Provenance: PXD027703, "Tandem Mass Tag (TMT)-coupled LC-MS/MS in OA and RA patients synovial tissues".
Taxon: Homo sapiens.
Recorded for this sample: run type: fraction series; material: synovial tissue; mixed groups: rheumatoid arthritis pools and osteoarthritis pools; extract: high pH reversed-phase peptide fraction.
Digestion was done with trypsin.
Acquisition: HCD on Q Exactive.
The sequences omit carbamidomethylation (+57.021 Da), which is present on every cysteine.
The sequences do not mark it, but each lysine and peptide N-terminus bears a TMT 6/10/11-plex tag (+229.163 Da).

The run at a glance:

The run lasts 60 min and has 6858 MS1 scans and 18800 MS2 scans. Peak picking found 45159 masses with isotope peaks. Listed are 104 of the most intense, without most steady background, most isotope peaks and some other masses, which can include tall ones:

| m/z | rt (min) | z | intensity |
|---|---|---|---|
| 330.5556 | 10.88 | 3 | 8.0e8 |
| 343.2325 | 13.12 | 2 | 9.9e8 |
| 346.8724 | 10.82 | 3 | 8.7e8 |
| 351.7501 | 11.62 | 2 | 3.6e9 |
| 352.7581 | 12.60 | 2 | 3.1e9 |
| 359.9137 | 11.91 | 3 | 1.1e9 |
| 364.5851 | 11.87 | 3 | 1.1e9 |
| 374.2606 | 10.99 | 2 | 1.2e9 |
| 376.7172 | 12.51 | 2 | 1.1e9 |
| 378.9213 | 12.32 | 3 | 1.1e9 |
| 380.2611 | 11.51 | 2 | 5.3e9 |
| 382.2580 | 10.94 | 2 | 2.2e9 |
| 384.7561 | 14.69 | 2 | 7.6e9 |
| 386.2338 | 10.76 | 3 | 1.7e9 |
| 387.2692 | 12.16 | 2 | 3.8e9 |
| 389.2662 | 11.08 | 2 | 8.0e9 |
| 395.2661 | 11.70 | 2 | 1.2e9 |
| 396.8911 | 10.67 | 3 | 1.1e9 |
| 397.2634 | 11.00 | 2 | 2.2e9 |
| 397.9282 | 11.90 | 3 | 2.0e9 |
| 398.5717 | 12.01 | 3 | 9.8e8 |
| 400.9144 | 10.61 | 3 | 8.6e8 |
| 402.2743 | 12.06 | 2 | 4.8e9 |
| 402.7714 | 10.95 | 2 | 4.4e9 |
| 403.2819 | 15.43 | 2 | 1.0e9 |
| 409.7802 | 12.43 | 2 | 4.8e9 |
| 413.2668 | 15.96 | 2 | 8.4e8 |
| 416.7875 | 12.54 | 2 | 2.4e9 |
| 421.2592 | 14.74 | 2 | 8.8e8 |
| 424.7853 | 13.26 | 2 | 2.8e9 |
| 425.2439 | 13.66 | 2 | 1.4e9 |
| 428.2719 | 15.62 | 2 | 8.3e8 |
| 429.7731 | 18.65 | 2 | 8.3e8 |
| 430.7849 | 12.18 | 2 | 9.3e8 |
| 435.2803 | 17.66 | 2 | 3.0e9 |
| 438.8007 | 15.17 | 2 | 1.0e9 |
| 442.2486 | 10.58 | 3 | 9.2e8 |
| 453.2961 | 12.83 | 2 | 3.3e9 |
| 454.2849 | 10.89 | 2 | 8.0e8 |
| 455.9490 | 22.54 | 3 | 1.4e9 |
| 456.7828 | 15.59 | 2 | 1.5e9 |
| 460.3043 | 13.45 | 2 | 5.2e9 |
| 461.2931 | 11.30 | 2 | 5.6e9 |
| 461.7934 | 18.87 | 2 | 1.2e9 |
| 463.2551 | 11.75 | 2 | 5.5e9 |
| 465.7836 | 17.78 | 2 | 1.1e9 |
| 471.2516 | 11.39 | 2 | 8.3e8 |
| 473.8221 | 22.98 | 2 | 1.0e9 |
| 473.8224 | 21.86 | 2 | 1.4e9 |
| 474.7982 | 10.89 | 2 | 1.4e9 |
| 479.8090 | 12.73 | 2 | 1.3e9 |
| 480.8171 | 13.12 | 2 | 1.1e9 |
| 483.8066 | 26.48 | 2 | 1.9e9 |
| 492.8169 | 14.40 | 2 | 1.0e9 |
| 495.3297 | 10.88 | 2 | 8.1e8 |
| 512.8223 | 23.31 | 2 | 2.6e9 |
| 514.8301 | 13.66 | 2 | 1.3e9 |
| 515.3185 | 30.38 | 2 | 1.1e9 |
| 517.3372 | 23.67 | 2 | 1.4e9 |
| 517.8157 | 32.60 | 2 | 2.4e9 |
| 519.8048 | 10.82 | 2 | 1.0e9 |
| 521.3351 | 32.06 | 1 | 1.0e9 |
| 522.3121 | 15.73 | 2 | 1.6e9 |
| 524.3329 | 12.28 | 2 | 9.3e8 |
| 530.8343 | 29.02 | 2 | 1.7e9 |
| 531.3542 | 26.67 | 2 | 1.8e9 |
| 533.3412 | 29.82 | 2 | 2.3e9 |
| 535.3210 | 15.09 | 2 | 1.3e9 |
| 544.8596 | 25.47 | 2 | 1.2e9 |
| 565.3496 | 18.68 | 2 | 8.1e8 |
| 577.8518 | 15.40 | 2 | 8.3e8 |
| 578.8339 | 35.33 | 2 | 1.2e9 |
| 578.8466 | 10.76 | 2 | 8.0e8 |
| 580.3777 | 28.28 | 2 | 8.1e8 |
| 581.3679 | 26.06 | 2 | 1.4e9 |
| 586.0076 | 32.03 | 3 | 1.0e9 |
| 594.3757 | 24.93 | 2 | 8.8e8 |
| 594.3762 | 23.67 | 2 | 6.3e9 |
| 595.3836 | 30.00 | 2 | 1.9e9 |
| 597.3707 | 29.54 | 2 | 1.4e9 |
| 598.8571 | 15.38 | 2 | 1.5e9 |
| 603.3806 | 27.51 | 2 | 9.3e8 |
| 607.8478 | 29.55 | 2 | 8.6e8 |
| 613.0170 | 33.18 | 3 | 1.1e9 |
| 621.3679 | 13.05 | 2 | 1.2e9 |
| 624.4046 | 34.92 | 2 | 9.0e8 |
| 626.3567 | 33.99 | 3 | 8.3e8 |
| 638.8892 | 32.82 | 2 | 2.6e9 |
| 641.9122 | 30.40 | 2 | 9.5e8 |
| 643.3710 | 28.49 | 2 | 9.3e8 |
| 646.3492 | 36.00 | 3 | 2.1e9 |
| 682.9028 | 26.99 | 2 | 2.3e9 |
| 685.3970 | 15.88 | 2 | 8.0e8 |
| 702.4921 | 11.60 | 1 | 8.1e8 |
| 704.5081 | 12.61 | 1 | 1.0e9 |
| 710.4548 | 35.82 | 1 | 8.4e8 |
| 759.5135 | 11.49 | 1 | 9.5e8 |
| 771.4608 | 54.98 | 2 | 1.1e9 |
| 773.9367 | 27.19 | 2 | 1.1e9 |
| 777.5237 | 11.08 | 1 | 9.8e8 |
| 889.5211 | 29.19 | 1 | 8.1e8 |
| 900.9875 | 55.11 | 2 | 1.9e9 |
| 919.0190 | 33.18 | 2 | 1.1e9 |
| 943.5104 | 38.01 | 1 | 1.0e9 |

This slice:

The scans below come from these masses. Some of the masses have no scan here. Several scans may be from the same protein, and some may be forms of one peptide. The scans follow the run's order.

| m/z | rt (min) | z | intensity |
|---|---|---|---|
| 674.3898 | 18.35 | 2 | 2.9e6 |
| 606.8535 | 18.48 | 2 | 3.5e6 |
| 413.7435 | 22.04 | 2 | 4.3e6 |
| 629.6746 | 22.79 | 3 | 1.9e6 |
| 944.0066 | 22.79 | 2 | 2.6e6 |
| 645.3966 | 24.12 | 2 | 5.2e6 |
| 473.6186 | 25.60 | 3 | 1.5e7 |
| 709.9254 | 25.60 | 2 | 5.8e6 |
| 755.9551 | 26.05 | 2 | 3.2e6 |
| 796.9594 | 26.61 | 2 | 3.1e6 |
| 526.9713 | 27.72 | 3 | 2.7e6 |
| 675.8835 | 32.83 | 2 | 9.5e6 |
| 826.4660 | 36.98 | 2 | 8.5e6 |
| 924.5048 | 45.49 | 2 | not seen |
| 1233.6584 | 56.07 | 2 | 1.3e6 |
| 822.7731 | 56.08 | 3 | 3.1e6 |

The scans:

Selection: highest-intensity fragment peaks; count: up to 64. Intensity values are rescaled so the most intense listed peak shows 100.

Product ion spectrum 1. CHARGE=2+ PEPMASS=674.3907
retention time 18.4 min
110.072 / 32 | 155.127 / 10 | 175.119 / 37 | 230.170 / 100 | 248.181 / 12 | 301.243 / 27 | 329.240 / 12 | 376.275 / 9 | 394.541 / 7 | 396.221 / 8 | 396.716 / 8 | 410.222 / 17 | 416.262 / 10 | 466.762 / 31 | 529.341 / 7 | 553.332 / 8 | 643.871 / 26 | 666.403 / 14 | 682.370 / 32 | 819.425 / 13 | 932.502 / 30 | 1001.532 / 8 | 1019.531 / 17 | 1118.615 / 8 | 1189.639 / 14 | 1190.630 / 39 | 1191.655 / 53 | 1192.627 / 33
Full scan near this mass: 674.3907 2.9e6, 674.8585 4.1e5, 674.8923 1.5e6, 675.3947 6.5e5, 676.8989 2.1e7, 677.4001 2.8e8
Sequence: VSHEHLLQR
Confidence: very high, 99%
Close rivals: none
From: Macrophage receptor MARCO (MARCO, Q9UEW3)
Ion assignments:
* 110.07 = imm H
* 175.12 = y1
* 230.17 = whole tag
* 301.24 = a1
* 329.24 = b1
* 410.22 = b5++
* 416.26 = y3
* 466.76 = b6++
* 529.34 = y4
* 553.33 = b3
* 666.40 = y5
* 682.37 = b4
* 819.43 = b5
* 932.50 = b6
* 1001.53 = y8-H2O
* 1019.53 = y8

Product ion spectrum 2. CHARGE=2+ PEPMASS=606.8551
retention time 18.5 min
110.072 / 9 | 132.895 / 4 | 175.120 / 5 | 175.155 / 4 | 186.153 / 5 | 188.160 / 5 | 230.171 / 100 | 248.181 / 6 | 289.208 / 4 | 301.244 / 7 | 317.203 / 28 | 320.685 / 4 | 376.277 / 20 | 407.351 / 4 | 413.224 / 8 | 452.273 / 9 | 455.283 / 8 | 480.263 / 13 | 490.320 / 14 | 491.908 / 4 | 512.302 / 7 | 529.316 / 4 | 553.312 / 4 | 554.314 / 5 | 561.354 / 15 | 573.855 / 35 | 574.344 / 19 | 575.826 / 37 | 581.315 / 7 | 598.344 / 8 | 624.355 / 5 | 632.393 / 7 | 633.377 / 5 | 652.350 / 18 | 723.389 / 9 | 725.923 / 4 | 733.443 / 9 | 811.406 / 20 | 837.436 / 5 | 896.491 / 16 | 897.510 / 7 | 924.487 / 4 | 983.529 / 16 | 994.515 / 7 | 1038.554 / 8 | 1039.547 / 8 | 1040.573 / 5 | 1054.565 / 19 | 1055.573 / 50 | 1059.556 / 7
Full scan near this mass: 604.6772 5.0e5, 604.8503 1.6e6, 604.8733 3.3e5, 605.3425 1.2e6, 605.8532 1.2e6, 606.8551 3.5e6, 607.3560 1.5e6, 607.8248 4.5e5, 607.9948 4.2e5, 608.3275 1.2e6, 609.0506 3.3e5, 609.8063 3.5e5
Sequence: SYTAANK
Confidence: very high, 99%
Close rivals: none
From: Cytochrome c (CYCS, P99999)
Ion assignments:
* 230.17 = whole tag
* 289.21 = a1
* 317.20 = b1
* 376.28 = y1
* 452.27 = a2
* 480.26 = b2
* 490.32 = y2
* 553.31 = a3
* 561.35 = y3
* 581.32 = b3
* 598.34 = precursor-NH3++
* 624.36 = a4
* 632.39 = y4
* 652.35 = b4
* 723.39 = b5
* 733.44 = y5
* 837.44 = b6

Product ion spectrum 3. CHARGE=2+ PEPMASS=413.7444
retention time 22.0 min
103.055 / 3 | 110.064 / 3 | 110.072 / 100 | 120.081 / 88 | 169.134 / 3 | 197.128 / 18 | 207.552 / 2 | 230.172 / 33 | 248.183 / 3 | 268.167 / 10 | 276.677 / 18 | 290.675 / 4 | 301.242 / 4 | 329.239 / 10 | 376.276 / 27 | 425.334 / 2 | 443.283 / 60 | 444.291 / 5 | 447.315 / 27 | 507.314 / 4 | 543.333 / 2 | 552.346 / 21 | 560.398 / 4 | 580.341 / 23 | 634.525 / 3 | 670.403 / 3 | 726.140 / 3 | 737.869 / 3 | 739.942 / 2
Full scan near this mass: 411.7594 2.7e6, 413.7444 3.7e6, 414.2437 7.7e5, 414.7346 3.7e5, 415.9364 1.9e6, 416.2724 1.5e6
Sequence: unknown

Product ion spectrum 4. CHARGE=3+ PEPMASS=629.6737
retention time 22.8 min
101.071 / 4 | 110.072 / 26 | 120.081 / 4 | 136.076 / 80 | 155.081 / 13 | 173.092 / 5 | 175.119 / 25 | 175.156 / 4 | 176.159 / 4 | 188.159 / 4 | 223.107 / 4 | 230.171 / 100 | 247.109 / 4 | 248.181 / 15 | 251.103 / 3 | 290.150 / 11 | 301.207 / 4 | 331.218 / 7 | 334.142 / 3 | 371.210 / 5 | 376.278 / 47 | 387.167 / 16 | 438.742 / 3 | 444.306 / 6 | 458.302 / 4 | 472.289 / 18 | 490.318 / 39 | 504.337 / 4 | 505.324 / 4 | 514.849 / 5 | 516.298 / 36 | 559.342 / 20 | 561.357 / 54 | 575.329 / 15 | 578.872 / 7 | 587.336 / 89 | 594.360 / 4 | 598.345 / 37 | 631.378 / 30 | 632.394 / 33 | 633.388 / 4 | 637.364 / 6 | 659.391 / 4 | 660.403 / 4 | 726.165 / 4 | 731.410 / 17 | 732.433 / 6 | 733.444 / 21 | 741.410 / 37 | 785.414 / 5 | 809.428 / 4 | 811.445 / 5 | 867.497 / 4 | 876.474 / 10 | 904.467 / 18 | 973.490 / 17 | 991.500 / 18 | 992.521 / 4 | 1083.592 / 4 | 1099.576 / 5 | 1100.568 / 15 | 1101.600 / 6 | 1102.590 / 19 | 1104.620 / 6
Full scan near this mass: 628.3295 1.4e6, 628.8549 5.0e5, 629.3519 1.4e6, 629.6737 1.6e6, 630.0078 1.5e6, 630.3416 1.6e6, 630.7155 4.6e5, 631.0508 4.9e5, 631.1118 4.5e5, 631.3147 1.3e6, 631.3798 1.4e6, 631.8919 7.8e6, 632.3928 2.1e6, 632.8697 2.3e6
Relative to scan 2, this peptide measures about 674.30 Da heavier. Recurring here: scan 2's y1, y2, y3, y4 and y5. Shifted by that mass: that scan's b1 to 991.50 (b8 here).
Sequence: TGQAPGYSYTAANK
Confidence: very high, 99%
Close rivals: none
From: Cytochrome c (CYCS, P99999)
Ion assignments:
* 101.07 = imm Q
* 136.08 = imm Y
* 155.08 = PG internal
* 173.09 = TA internal
* 223.11 = YS-CO internal
* 230.17 = whole tag
* 251.10 = YS internal
* 331.22 = b1
* 376.28 = y1
* 490.32 = y2
* 516.30 = b3
* 559.34 = a4
* 561.36 = y3
* 587.34 = b4
* 632.39 = y4
* 733.44 = y5
* 741.41 = b6
* 876.47 = a7
* 904.47 = b7
* 973.49 = b8-H2O
* 991.50 = b8

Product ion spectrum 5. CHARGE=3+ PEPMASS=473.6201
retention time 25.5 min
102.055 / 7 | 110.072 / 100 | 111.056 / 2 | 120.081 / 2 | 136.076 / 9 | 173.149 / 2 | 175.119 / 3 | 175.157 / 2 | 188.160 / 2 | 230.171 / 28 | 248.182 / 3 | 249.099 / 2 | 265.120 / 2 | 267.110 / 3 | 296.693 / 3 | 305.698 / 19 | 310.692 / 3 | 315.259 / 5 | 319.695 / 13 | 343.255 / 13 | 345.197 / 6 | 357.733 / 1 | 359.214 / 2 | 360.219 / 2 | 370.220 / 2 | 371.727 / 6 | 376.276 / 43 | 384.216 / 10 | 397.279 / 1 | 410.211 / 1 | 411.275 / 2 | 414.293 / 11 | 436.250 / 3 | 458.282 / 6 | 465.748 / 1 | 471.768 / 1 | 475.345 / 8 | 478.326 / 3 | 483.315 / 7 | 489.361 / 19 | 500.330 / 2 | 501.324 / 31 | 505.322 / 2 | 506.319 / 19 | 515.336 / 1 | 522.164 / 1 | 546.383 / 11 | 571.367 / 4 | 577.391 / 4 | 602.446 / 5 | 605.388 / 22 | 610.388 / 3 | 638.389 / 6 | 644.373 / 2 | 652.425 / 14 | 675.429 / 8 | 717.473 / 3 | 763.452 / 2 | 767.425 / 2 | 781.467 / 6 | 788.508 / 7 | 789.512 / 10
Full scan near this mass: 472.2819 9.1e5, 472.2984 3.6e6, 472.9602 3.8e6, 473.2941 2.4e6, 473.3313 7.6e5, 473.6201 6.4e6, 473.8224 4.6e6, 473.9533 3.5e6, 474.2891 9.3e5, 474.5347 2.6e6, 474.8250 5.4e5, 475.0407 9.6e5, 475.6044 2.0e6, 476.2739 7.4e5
Sequence: LASHEYLK
Confidence: very high, 99%
Close rivals: none
From: Lactadherin (MFGE8, Q08431)
Ion assignments:
* 102.06 = imm E
* 110.07 = imm H
* 136.08 = imm Y
* 230.17 = whole tag
* 249.10 = HE-H2O internal
* 267.11 = HE internal
* 310.69 = b4-H2O++
* 315.26 = a1
* 319.70 = b4++
* 343.26 = b1
* 376.28 = y1
* 384.22 = b5++
* 414.29 = b2
* 465.75 = b6++
* 483.32 = b3-H2O
* 489.36 = y2
* 501.32 = b3
* 610.39 = a4
* 638.39 = b4
* 652.43 = y3
* 763.45 = y4-H2O
* 767.43 = b5
* 781.47 = y4

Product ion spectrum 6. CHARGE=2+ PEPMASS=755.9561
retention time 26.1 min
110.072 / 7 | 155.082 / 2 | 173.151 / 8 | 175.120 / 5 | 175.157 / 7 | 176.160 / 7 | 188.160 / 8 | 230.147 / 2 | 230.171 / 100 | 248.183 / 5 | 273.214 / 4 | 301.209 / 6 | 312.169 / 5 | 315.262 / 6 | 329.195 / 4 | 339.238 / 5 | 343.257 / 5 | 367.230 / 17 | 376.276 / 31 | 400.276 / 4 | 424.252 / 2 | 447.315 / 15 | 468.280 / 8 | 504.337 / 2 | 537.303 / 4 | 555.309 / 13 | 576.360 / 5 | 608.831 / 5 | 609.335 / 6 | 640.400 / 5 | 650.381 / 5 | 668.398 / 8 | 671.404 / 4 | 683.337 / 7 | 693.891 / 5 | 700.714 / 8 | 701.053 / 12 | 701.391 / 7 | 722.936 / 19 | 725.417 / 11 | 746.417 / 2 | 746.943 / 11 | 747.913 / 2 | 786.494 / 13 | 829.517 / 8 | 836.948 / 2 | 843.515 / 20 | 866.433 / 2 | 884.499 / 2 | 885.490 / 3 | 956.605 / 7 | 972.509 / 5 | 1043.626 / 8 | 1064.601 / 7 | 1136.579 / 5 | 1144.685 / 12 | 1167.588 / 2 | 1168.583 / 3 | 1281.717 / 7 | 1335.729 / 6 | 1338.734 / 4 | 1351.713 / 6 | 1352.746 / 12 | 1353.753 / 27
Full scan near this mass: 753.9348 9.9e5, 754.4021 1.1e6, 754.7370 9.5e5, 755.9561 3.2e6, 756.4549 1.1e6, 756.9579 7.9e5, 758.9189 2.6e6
Sequence: HTSLGPLEAK
Confidence: very high, 99%
Close rivals: none
From: Complement component C8 alpha chain (C8A, P07357)
Ion assignments:
* 110.07 = imm H
* 230.17 = whole tag
* 339.24 = a1
* 367.23 = b1
* 376.28 = y1
* 447.32 = y2
* 468.28 = b2
* 537.30 = b3-H2O
* 555.31 = b3
* 576.36 = y3
* 640.40 = a4
* 650.38 = b4-H2O
* 668.40 = b4
* 725.42 = b5
* 746.94 = precursor-H2O++
* 786.49 = y5
* 843.52 = y6
* 956.61 = y7
* 1043.63 = y8
* 1064.60 = b8
* 1144.69 = y9

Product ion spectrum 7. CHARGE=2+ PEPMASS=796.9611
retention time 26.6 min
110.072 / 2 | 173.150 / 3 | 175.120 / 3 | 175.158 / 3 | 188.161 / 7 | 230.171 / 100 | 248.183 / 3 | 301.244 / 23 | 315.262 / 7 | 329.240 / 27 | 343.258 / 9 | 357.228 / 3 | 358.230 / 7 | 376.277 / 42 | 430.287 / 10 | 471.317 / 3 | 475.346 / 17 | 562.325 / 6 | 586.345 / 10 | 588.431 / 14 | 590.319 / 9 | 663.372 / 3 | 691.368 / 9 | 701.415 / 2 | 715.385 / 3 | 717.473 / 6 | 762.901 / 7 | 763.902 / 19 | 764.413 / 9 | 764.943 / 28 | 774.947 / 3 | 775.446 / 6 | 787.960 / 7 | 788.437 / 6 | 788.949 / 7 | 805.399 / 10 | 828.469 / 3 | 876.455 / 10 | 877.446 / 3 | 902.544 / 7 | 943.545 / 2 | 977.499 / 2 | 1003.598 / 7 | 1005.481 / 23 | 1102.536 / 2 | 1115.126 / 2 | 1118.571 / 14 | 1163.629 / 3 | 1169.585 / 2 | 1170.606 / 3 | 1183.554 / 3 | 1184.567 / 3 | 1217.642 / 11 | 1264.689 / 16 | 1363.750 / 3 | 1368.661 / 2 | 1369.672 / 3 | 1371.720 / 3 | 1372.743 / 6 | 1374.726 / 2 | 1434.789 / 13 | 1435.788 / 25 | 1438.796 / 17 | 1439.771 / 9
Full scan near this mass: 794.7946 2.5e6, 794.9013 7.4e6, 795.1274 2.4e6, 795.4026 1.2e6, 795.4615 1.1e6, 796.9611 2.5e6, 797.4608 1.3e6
Sequence: VTCTNAELVK
Confidence: very high, 99%
Close rivals: none
From: Complement C5 (C5, P01031)
Ion assignments:
* 230.17 = whole tag
* 301.24 = a1
* 329.24 = b1
* 376.28 = y1
* 430.29 = b2
* 475.35 = y2
* 562.33 = a3
* 588.43 = y3
* 590.32 = b3
* 663.37 = a4
* 691.37 = b4
* 717.47 = y4
* 787.96 = precursor-H2O++
* 788.44 = precursor-NH3++
* 805.40 = b5
* 876.46 = b6
* 902.54 = y6
* 977.50 = a7
* 1003.60 = y7
* 1005.48 = b7
* 1118.57 = b8
* 1163.63 = y8
* 1217.64 = b9
* 1264.69 = y9

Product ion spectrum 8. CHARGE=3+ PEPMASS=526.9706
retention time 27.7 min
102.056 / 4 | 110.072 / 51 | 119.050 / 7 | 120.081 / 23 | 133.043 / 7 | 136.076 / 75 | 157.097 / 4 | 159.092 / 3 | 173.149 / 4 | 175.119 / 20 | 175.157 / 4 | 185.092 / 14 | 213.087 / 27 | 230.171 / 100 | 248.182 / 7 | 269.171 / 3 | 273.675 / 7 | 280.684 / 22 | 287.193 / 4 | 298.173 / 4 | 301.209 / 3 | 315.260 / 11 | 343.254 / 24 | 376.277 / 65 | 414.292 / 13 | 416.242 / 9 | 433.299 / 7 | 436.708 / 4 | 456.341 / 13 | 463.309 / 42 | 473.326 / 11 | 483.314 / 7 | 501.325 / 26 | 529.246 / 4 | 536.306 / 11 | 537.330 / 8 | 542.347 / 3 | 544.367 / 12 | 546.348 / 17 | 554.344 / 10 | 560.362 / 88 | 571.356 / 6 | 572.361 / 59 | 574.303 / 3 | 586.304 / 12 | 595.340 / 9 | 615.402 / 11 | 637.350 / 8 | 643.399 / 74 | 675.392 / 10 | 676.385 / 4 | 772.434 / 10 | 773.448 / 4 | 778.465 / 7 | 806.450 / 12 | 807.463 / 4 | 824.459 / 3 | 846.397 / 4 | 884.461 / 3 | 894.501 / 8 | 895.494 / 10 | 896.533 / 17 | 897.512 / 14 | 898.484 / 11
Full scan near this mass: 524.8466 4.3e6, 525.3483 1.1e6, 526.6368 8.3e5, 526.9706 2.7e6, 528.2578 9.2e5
Sequence: none found

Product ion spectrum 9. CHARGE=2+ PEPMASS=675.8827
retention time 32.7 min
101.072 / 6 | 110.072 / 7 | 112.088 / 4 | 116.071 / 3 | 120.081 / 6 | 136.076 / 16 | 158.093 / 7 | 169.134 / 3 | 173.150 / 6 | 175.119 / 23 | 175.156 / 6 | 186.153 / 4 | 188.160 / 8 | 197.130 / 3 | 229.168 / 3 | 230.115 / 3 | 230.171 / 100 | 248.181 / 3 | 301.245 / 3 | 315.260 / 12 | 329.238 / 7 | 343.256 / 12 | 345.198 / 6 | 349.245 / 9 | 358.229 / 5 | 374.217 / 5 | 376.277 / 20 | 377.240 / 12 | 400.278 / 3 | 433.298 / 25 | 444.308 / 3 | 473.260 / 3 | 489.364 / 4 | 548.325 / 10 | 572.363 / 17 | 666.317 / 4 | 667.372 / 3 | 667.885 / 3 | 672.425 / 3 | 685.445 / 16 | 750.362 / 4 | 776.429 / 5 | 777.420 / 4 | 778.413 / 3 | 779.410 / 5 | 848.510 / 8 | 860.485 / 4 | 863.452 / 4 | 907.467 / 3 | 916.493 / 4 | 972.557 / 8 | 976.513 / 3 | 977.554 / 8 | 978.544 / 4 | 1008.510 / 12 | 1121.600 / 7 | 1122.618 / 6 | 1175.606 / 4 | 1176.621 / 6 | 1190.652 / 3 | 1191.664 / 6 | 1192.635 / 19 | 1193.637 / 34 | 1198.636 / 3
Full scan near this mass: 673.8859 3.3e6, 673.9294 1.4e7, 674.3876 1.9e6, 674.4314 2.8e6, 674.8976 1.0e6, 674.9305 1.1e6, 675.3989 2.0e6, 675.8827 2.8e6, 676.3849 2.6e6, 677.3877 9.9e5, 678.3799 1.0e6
Sequence: LTQLYEQAR
Confidence: very high, 99%
Close rivals: none
From: Fermitin family homolog 3 (FERMT3, Q86UX7)
Ion assignments:
* 101.07 = imm Q
* 112.09 = imm R-NH3
* 136.08 = imm Y
* 158.09 = y1-NH3
* 175.12 = y1
* 230.17 = whole tag
* 315.26 = a1
* 343.26 = b1
* 374.22 = y3
* 444.31 = b2
* 572.36 = b3
* 666.32 = y5
* 667.37 = precursor-NH3++
* 685.45 = b4
* 779.41 = y6
* 848.51 = b5
* 907.47 = y7
* 977.55 = b6
* 1008.51 = y8

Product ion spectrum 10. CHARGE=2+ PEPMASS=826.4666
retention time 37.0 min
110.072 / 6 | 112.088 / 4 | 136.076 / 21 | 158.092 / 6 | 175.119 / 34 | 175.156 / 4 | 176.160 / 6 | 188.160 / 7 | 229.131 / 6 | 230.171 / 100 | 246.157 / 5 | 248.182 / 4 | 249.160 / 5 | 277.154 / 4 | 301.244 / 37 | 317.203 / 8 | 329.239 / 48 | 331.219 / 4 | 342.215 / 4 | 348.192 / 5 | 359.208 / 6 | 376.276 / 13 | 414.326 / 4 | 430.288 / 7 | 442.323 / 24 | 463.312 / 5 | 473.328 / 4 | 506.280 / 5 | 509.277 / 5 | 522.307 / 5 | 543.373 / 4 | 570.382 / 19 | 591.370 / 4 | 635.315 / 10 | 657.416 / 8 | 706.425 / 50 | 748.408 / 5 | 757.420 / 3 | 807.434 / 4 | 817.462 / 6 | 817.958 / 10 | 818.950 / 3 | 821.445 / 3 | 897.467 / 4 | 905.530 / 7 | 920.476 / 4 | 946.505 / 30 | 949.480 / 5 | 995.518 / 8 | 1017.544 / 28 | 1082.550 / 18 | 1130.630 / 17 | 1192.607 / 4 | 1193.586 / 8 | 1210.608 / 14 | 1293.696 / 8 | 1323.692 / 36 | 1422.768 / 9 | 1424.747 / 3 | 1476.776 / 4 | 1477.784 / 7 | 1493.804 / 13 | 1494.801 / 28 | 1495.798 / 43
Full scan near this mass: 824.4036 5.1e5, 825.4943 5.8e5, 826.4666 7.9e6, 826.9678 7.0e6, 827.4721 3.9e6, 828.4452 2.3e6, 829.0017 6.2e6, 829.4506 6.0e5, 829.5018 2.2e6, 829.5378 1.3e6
Sequence: VLQSSSDAIYLAR
Confidence: very high, 99%
Close rivals: none
From: 3-ketoacyl-CoA thiolase, mitochondrial (ACAA2, P42765)
Ion assignments:
* 112.09 = imm R-NH3
* 136.08 = imm Y
* 158.09 = y1-NH3
* 175.12 = y1
* 229.13 = y2-NH3
* 230.17 = whole tag
* 246.16 = y2
* 249.16 = IY-CO internal
* 277.15 = IY internal
* 301.24 = a1
* 329.24 = b1
* 342.22 = y3-NH3
* 348.19 = AIY internal
* 414.33 = a2
* 442.32 = b2
* 522.31 = y4
* 570.38 = b3
* 657.42 = b4
* 706.43 = y6
* 817.46 = precursor-H2O++
* 817.96 = precursor-NH3++
* 821.45 = y7
* 946.51 = b7
* 995.52 = y9
* 1017.54 = b8
* 1082.55 = y10
* 1130.63 = b9
* 1192.61 = y11-H2O
* 1193.59 = y11-NH3
* 1210.61 = y11
* 1293.70 = b10
* 1323.69 = y12

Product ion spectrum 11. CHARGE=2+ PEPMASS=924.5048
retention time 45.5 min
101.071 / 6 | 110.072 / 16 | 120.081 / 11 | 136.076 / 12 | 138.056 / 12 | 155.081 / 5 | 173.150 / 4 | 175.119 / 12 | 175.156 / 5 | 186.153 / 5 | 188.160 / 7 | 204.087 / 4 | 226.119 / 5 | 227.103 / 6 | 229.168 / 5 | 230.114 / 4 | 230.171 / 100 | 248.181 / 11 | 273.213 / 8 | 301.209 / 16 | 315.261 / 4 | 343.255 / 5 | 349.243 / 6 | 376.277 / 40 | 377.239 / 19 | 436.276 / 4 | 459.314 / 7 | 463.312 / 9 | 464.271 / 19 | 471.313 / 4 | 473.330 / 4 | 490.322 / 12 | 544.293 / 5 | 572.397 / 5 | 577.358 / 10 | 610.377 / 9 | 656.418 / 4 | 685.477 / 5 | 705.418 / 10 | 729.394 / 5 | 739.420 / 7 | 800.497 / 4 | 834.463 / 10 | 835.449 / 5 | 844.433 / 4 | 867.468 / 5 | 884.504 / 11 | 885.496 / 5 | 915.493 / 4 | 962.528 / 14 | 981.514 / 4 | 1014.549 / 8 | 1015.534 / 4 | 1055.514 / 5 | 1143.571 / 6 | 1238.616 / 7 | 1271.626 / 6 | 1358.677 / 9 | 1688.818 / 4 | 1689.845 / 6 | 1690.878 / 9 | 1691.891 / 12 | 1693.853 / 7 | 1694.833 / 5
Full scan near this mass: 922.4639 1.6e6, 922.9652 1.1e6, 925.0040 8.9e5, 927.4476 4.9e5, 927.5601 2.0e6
Sequence: AYIQEFQEFSK
Confidence: very high, 99%
Close rivals: none
From: Olfactomedin-like protein 1 (OLFML1, Q6UWY5)
Ion assignments:
* 101.07 = imm Q
* 120.08 = imm F
* 136.08 = imm Y
* 230.17 = whole tag
* 273.21 = a1
* 301.21 = b1
* 376.28 = y1
* 436.28 = a2
* 463.31 = y2
* 464.27 = b2
* 577.36 = b3
* 610.38 = y3
* 705.42 = b4
* 739.42 = y4
* 834.46 = b5
* 867.47 = y5
* 915.49 = precursor-H2O++
* 981.51 = b6
* 1014.55 = y6
* 1143.57 = y7
* 1238.62 = b8
* 1271.63 = y8

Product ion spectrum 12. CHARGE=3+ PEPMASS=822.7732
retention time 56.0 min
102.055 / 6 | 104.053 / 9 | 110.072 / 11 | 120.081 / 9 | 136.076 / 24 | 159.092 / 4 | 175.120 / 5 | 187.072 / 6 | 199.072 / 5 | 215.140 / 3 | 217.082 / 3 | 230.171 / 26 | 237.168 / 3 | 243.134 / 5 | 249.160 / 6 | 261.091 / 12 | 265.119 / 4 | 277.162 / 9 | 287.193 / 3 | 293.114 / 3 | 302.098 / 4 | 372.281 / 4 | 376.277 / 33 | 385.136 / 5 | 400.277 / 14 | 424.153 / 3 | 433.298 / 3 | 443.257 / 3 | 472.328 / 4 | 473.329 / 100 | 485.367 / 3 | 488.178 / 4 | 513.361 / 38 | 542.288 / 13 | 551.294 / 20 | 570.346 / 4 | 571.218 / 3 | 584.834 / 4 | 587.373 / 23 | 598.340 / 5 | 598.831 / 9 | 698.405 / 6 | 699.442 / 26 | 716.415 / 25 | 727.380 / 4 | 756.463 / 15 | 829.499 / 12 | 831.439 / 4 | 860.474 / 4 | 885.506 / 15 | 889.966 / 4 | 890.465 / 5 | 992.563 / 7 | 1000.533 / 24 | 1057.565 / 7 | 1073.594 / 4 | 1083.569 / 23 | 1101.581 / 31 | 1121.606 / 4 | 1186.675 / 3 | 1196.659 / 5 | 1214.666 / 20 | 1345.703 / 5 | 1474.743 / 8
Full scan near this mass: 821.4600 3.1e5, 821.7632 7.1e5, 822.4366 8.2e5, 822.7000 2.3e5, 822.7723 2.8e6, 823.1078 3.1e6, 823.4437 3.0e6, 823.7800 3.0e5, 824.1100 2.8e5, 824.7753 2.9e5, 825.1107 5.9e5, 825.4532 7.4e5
Sequence: GIIWGEDTLMEYLENPK
Confidence: very high, 99%
Close rivals: none
From: Cytochrome c (CYCS, P99999)
Ion assignments:
* 102.06 = imm E
* 104.05 = imm M
* 136.08 = imm Y
* 159.09 = imm W
* 187.07 = GE internal
* 199.07 = DT-H2O internal
* 215.14 = TL internal
* 217.08 = DT internal
* 230.17 = whole tag
* 237.17 = y2++
* 243.13 = LE internal
* 261.09 = ME internal
* 265.12 = EY-CO internal
* 287.19 = b1
* 293.11 = EY internal
* 302.10 = GED internal
* 372.28 = a2
* 376.28 = y1
* 400.28 = b2
* 424.15 = MEY internal
* 473.33 = y2
* 485.37 = a3
* 488.18 = WGED internal
* 513.36 = b3
* 570.35 = y3-NH3
* 587.37 = y3
* 698.41 = y4-H2O
* 699.44 = b4
* 716.42 = y4
* 727.38 = y16+++
* 756.46 = b5
* 829.50 = y5
* 885.51 = b6
* 992.56 = y6
* 1000.53 = b7
* 1083.57 = b8-H2O
* 1101.58 = b8
* 1121.61 = y7
* 1186.68 = a9
* 1196.66 = b9-H2O
* 1214.67 = b9
* 1345.70 = b10
* 1474.74 = b11

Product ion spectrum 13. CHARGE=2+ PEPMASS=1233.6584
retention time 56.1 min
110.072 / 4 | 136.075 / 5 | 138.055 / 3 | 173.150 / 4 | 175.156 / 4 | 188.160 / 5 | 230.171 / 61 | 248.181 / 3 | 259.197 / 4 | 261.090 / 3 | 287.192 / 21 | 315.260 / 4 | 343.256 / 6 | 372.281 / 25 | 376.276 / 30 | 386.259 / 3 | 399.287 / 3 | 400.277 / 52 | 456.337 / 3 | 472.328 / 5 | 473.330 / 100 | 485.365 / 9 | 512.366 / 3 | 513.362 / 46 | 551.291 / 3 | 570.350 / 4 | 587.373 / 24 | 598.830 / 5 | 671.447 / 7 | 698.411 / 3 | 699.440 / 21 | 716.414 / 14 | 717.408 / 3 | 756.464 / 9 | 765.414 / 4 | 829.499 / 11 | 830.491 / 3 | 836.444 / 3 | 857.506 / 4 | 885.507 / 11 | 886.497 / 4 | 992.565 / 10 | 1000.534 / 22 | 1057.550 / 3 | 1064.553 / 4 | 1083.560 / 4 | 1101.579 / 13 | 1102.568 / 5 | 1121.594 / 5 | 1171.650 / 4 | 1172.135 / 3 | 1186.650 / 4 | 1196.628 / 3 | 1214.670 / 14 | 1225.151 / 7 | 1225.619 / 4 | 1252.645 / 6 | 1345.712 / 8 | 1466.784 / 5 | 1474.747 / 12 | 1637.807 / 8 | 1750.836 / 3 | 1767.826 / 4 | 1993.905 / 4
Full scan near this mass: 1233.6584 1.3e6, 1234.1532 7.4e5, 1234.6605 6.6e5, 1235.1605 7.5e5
Same neutral mass as scan 12, at another charge and at about the same time. Recurring here: that scan's b10, b11, y1, y2, y3, y4, y5 and y6.
Sequence: GIIWGEDTLMEYLENPK
Confidence: very high, 99%
Close rivals: none
From: Cytochrome c (CYCS, P99999)
Ion assignments:
* 136.08 = imm Y
* 230.17 = whole tag
* 259.20 = a1
* 261.09 = ME internal
* 287.19 = b1
* 372.28 = a2
* 376.28 = y1
* 400.28 = b2
* 473.33 = y2
* 485.37 = a3
* 513.36 = b3
* 570.35 = y3-NH3
* 587.37 = y3
* 671.45 = a4
* 698.41 = y4-H2O
* 699.44 = b4
* 716.41 = y4
* 756.46 = b5
* 829.50 = y5
* 857.51 = a6
* 885.51 = b6
* 992.57 = y6
* 1000.53 = b7
* 1083.56 = b8-H2O
* 1101.58 = b8
* 1214.67 = b9
* 1225.15 = precursor-NH3++
* 1252.65 = y8
* 1345.71 = b10
* 1466.78 = y10
* 1474.75 = b11
* 1637.81 = b12
* 1750.84 = y13-NH3

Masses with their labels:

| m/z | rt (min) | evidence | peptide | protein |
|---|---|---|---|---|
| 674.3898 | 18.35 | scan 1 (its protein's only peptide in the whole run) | VSHEHLLQR | MARCO (rests on one peptide) |
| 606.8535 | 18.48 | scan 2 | SYTAANK | CYCS |
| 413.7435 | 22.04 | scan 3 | unlabelled | - |
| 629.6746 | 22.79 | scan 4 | TGQAPGYSYTAANK | CYCS |
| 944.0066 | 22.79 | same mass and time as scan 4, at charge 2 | TGQAPGYSYTAANK | CYCS |
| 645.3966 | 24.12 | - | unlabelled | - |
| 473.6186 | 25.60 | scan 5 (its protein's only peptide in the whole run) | LASHEYLK | MFGE8 (rests on one peptide) |
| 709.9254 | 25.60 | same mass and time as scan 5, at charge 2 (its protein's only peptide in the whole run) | LASHEYLK | MFGE8 (rests on one peptide) |
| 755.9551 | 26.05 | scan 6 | HTSLGPLEAK | C8A |
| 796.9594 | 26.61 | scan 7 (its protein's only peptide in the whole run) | VTCTNAELVK | C5 (rests on one peptide) |
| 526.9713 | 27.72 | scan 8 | unlabelled | - |
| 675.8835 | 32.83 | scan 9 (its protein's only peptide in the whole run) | LTQLYEQAR | FERMT3 (rests on one peptide) |
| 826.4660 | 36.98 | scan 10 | VLQSSSDAIYLAR | ACAA2 |
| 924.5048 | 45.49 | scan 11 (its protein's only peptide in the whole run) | AYIQEFQEFSK | OLFML1 (rests on one peptide) |
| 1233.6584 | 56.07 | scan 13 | GIIWGEDTLMEYLENPK | CYCS |
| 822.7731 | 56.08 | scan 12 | GIIWGEDTLMEYLENPK | CYCS |

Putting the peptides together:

- Scans 2, 4, 12 and 13: 3 peptides of Cytochrome c (CYCS, P99999). These scans cover residues 41-54 and 57-73 of its 105 residues.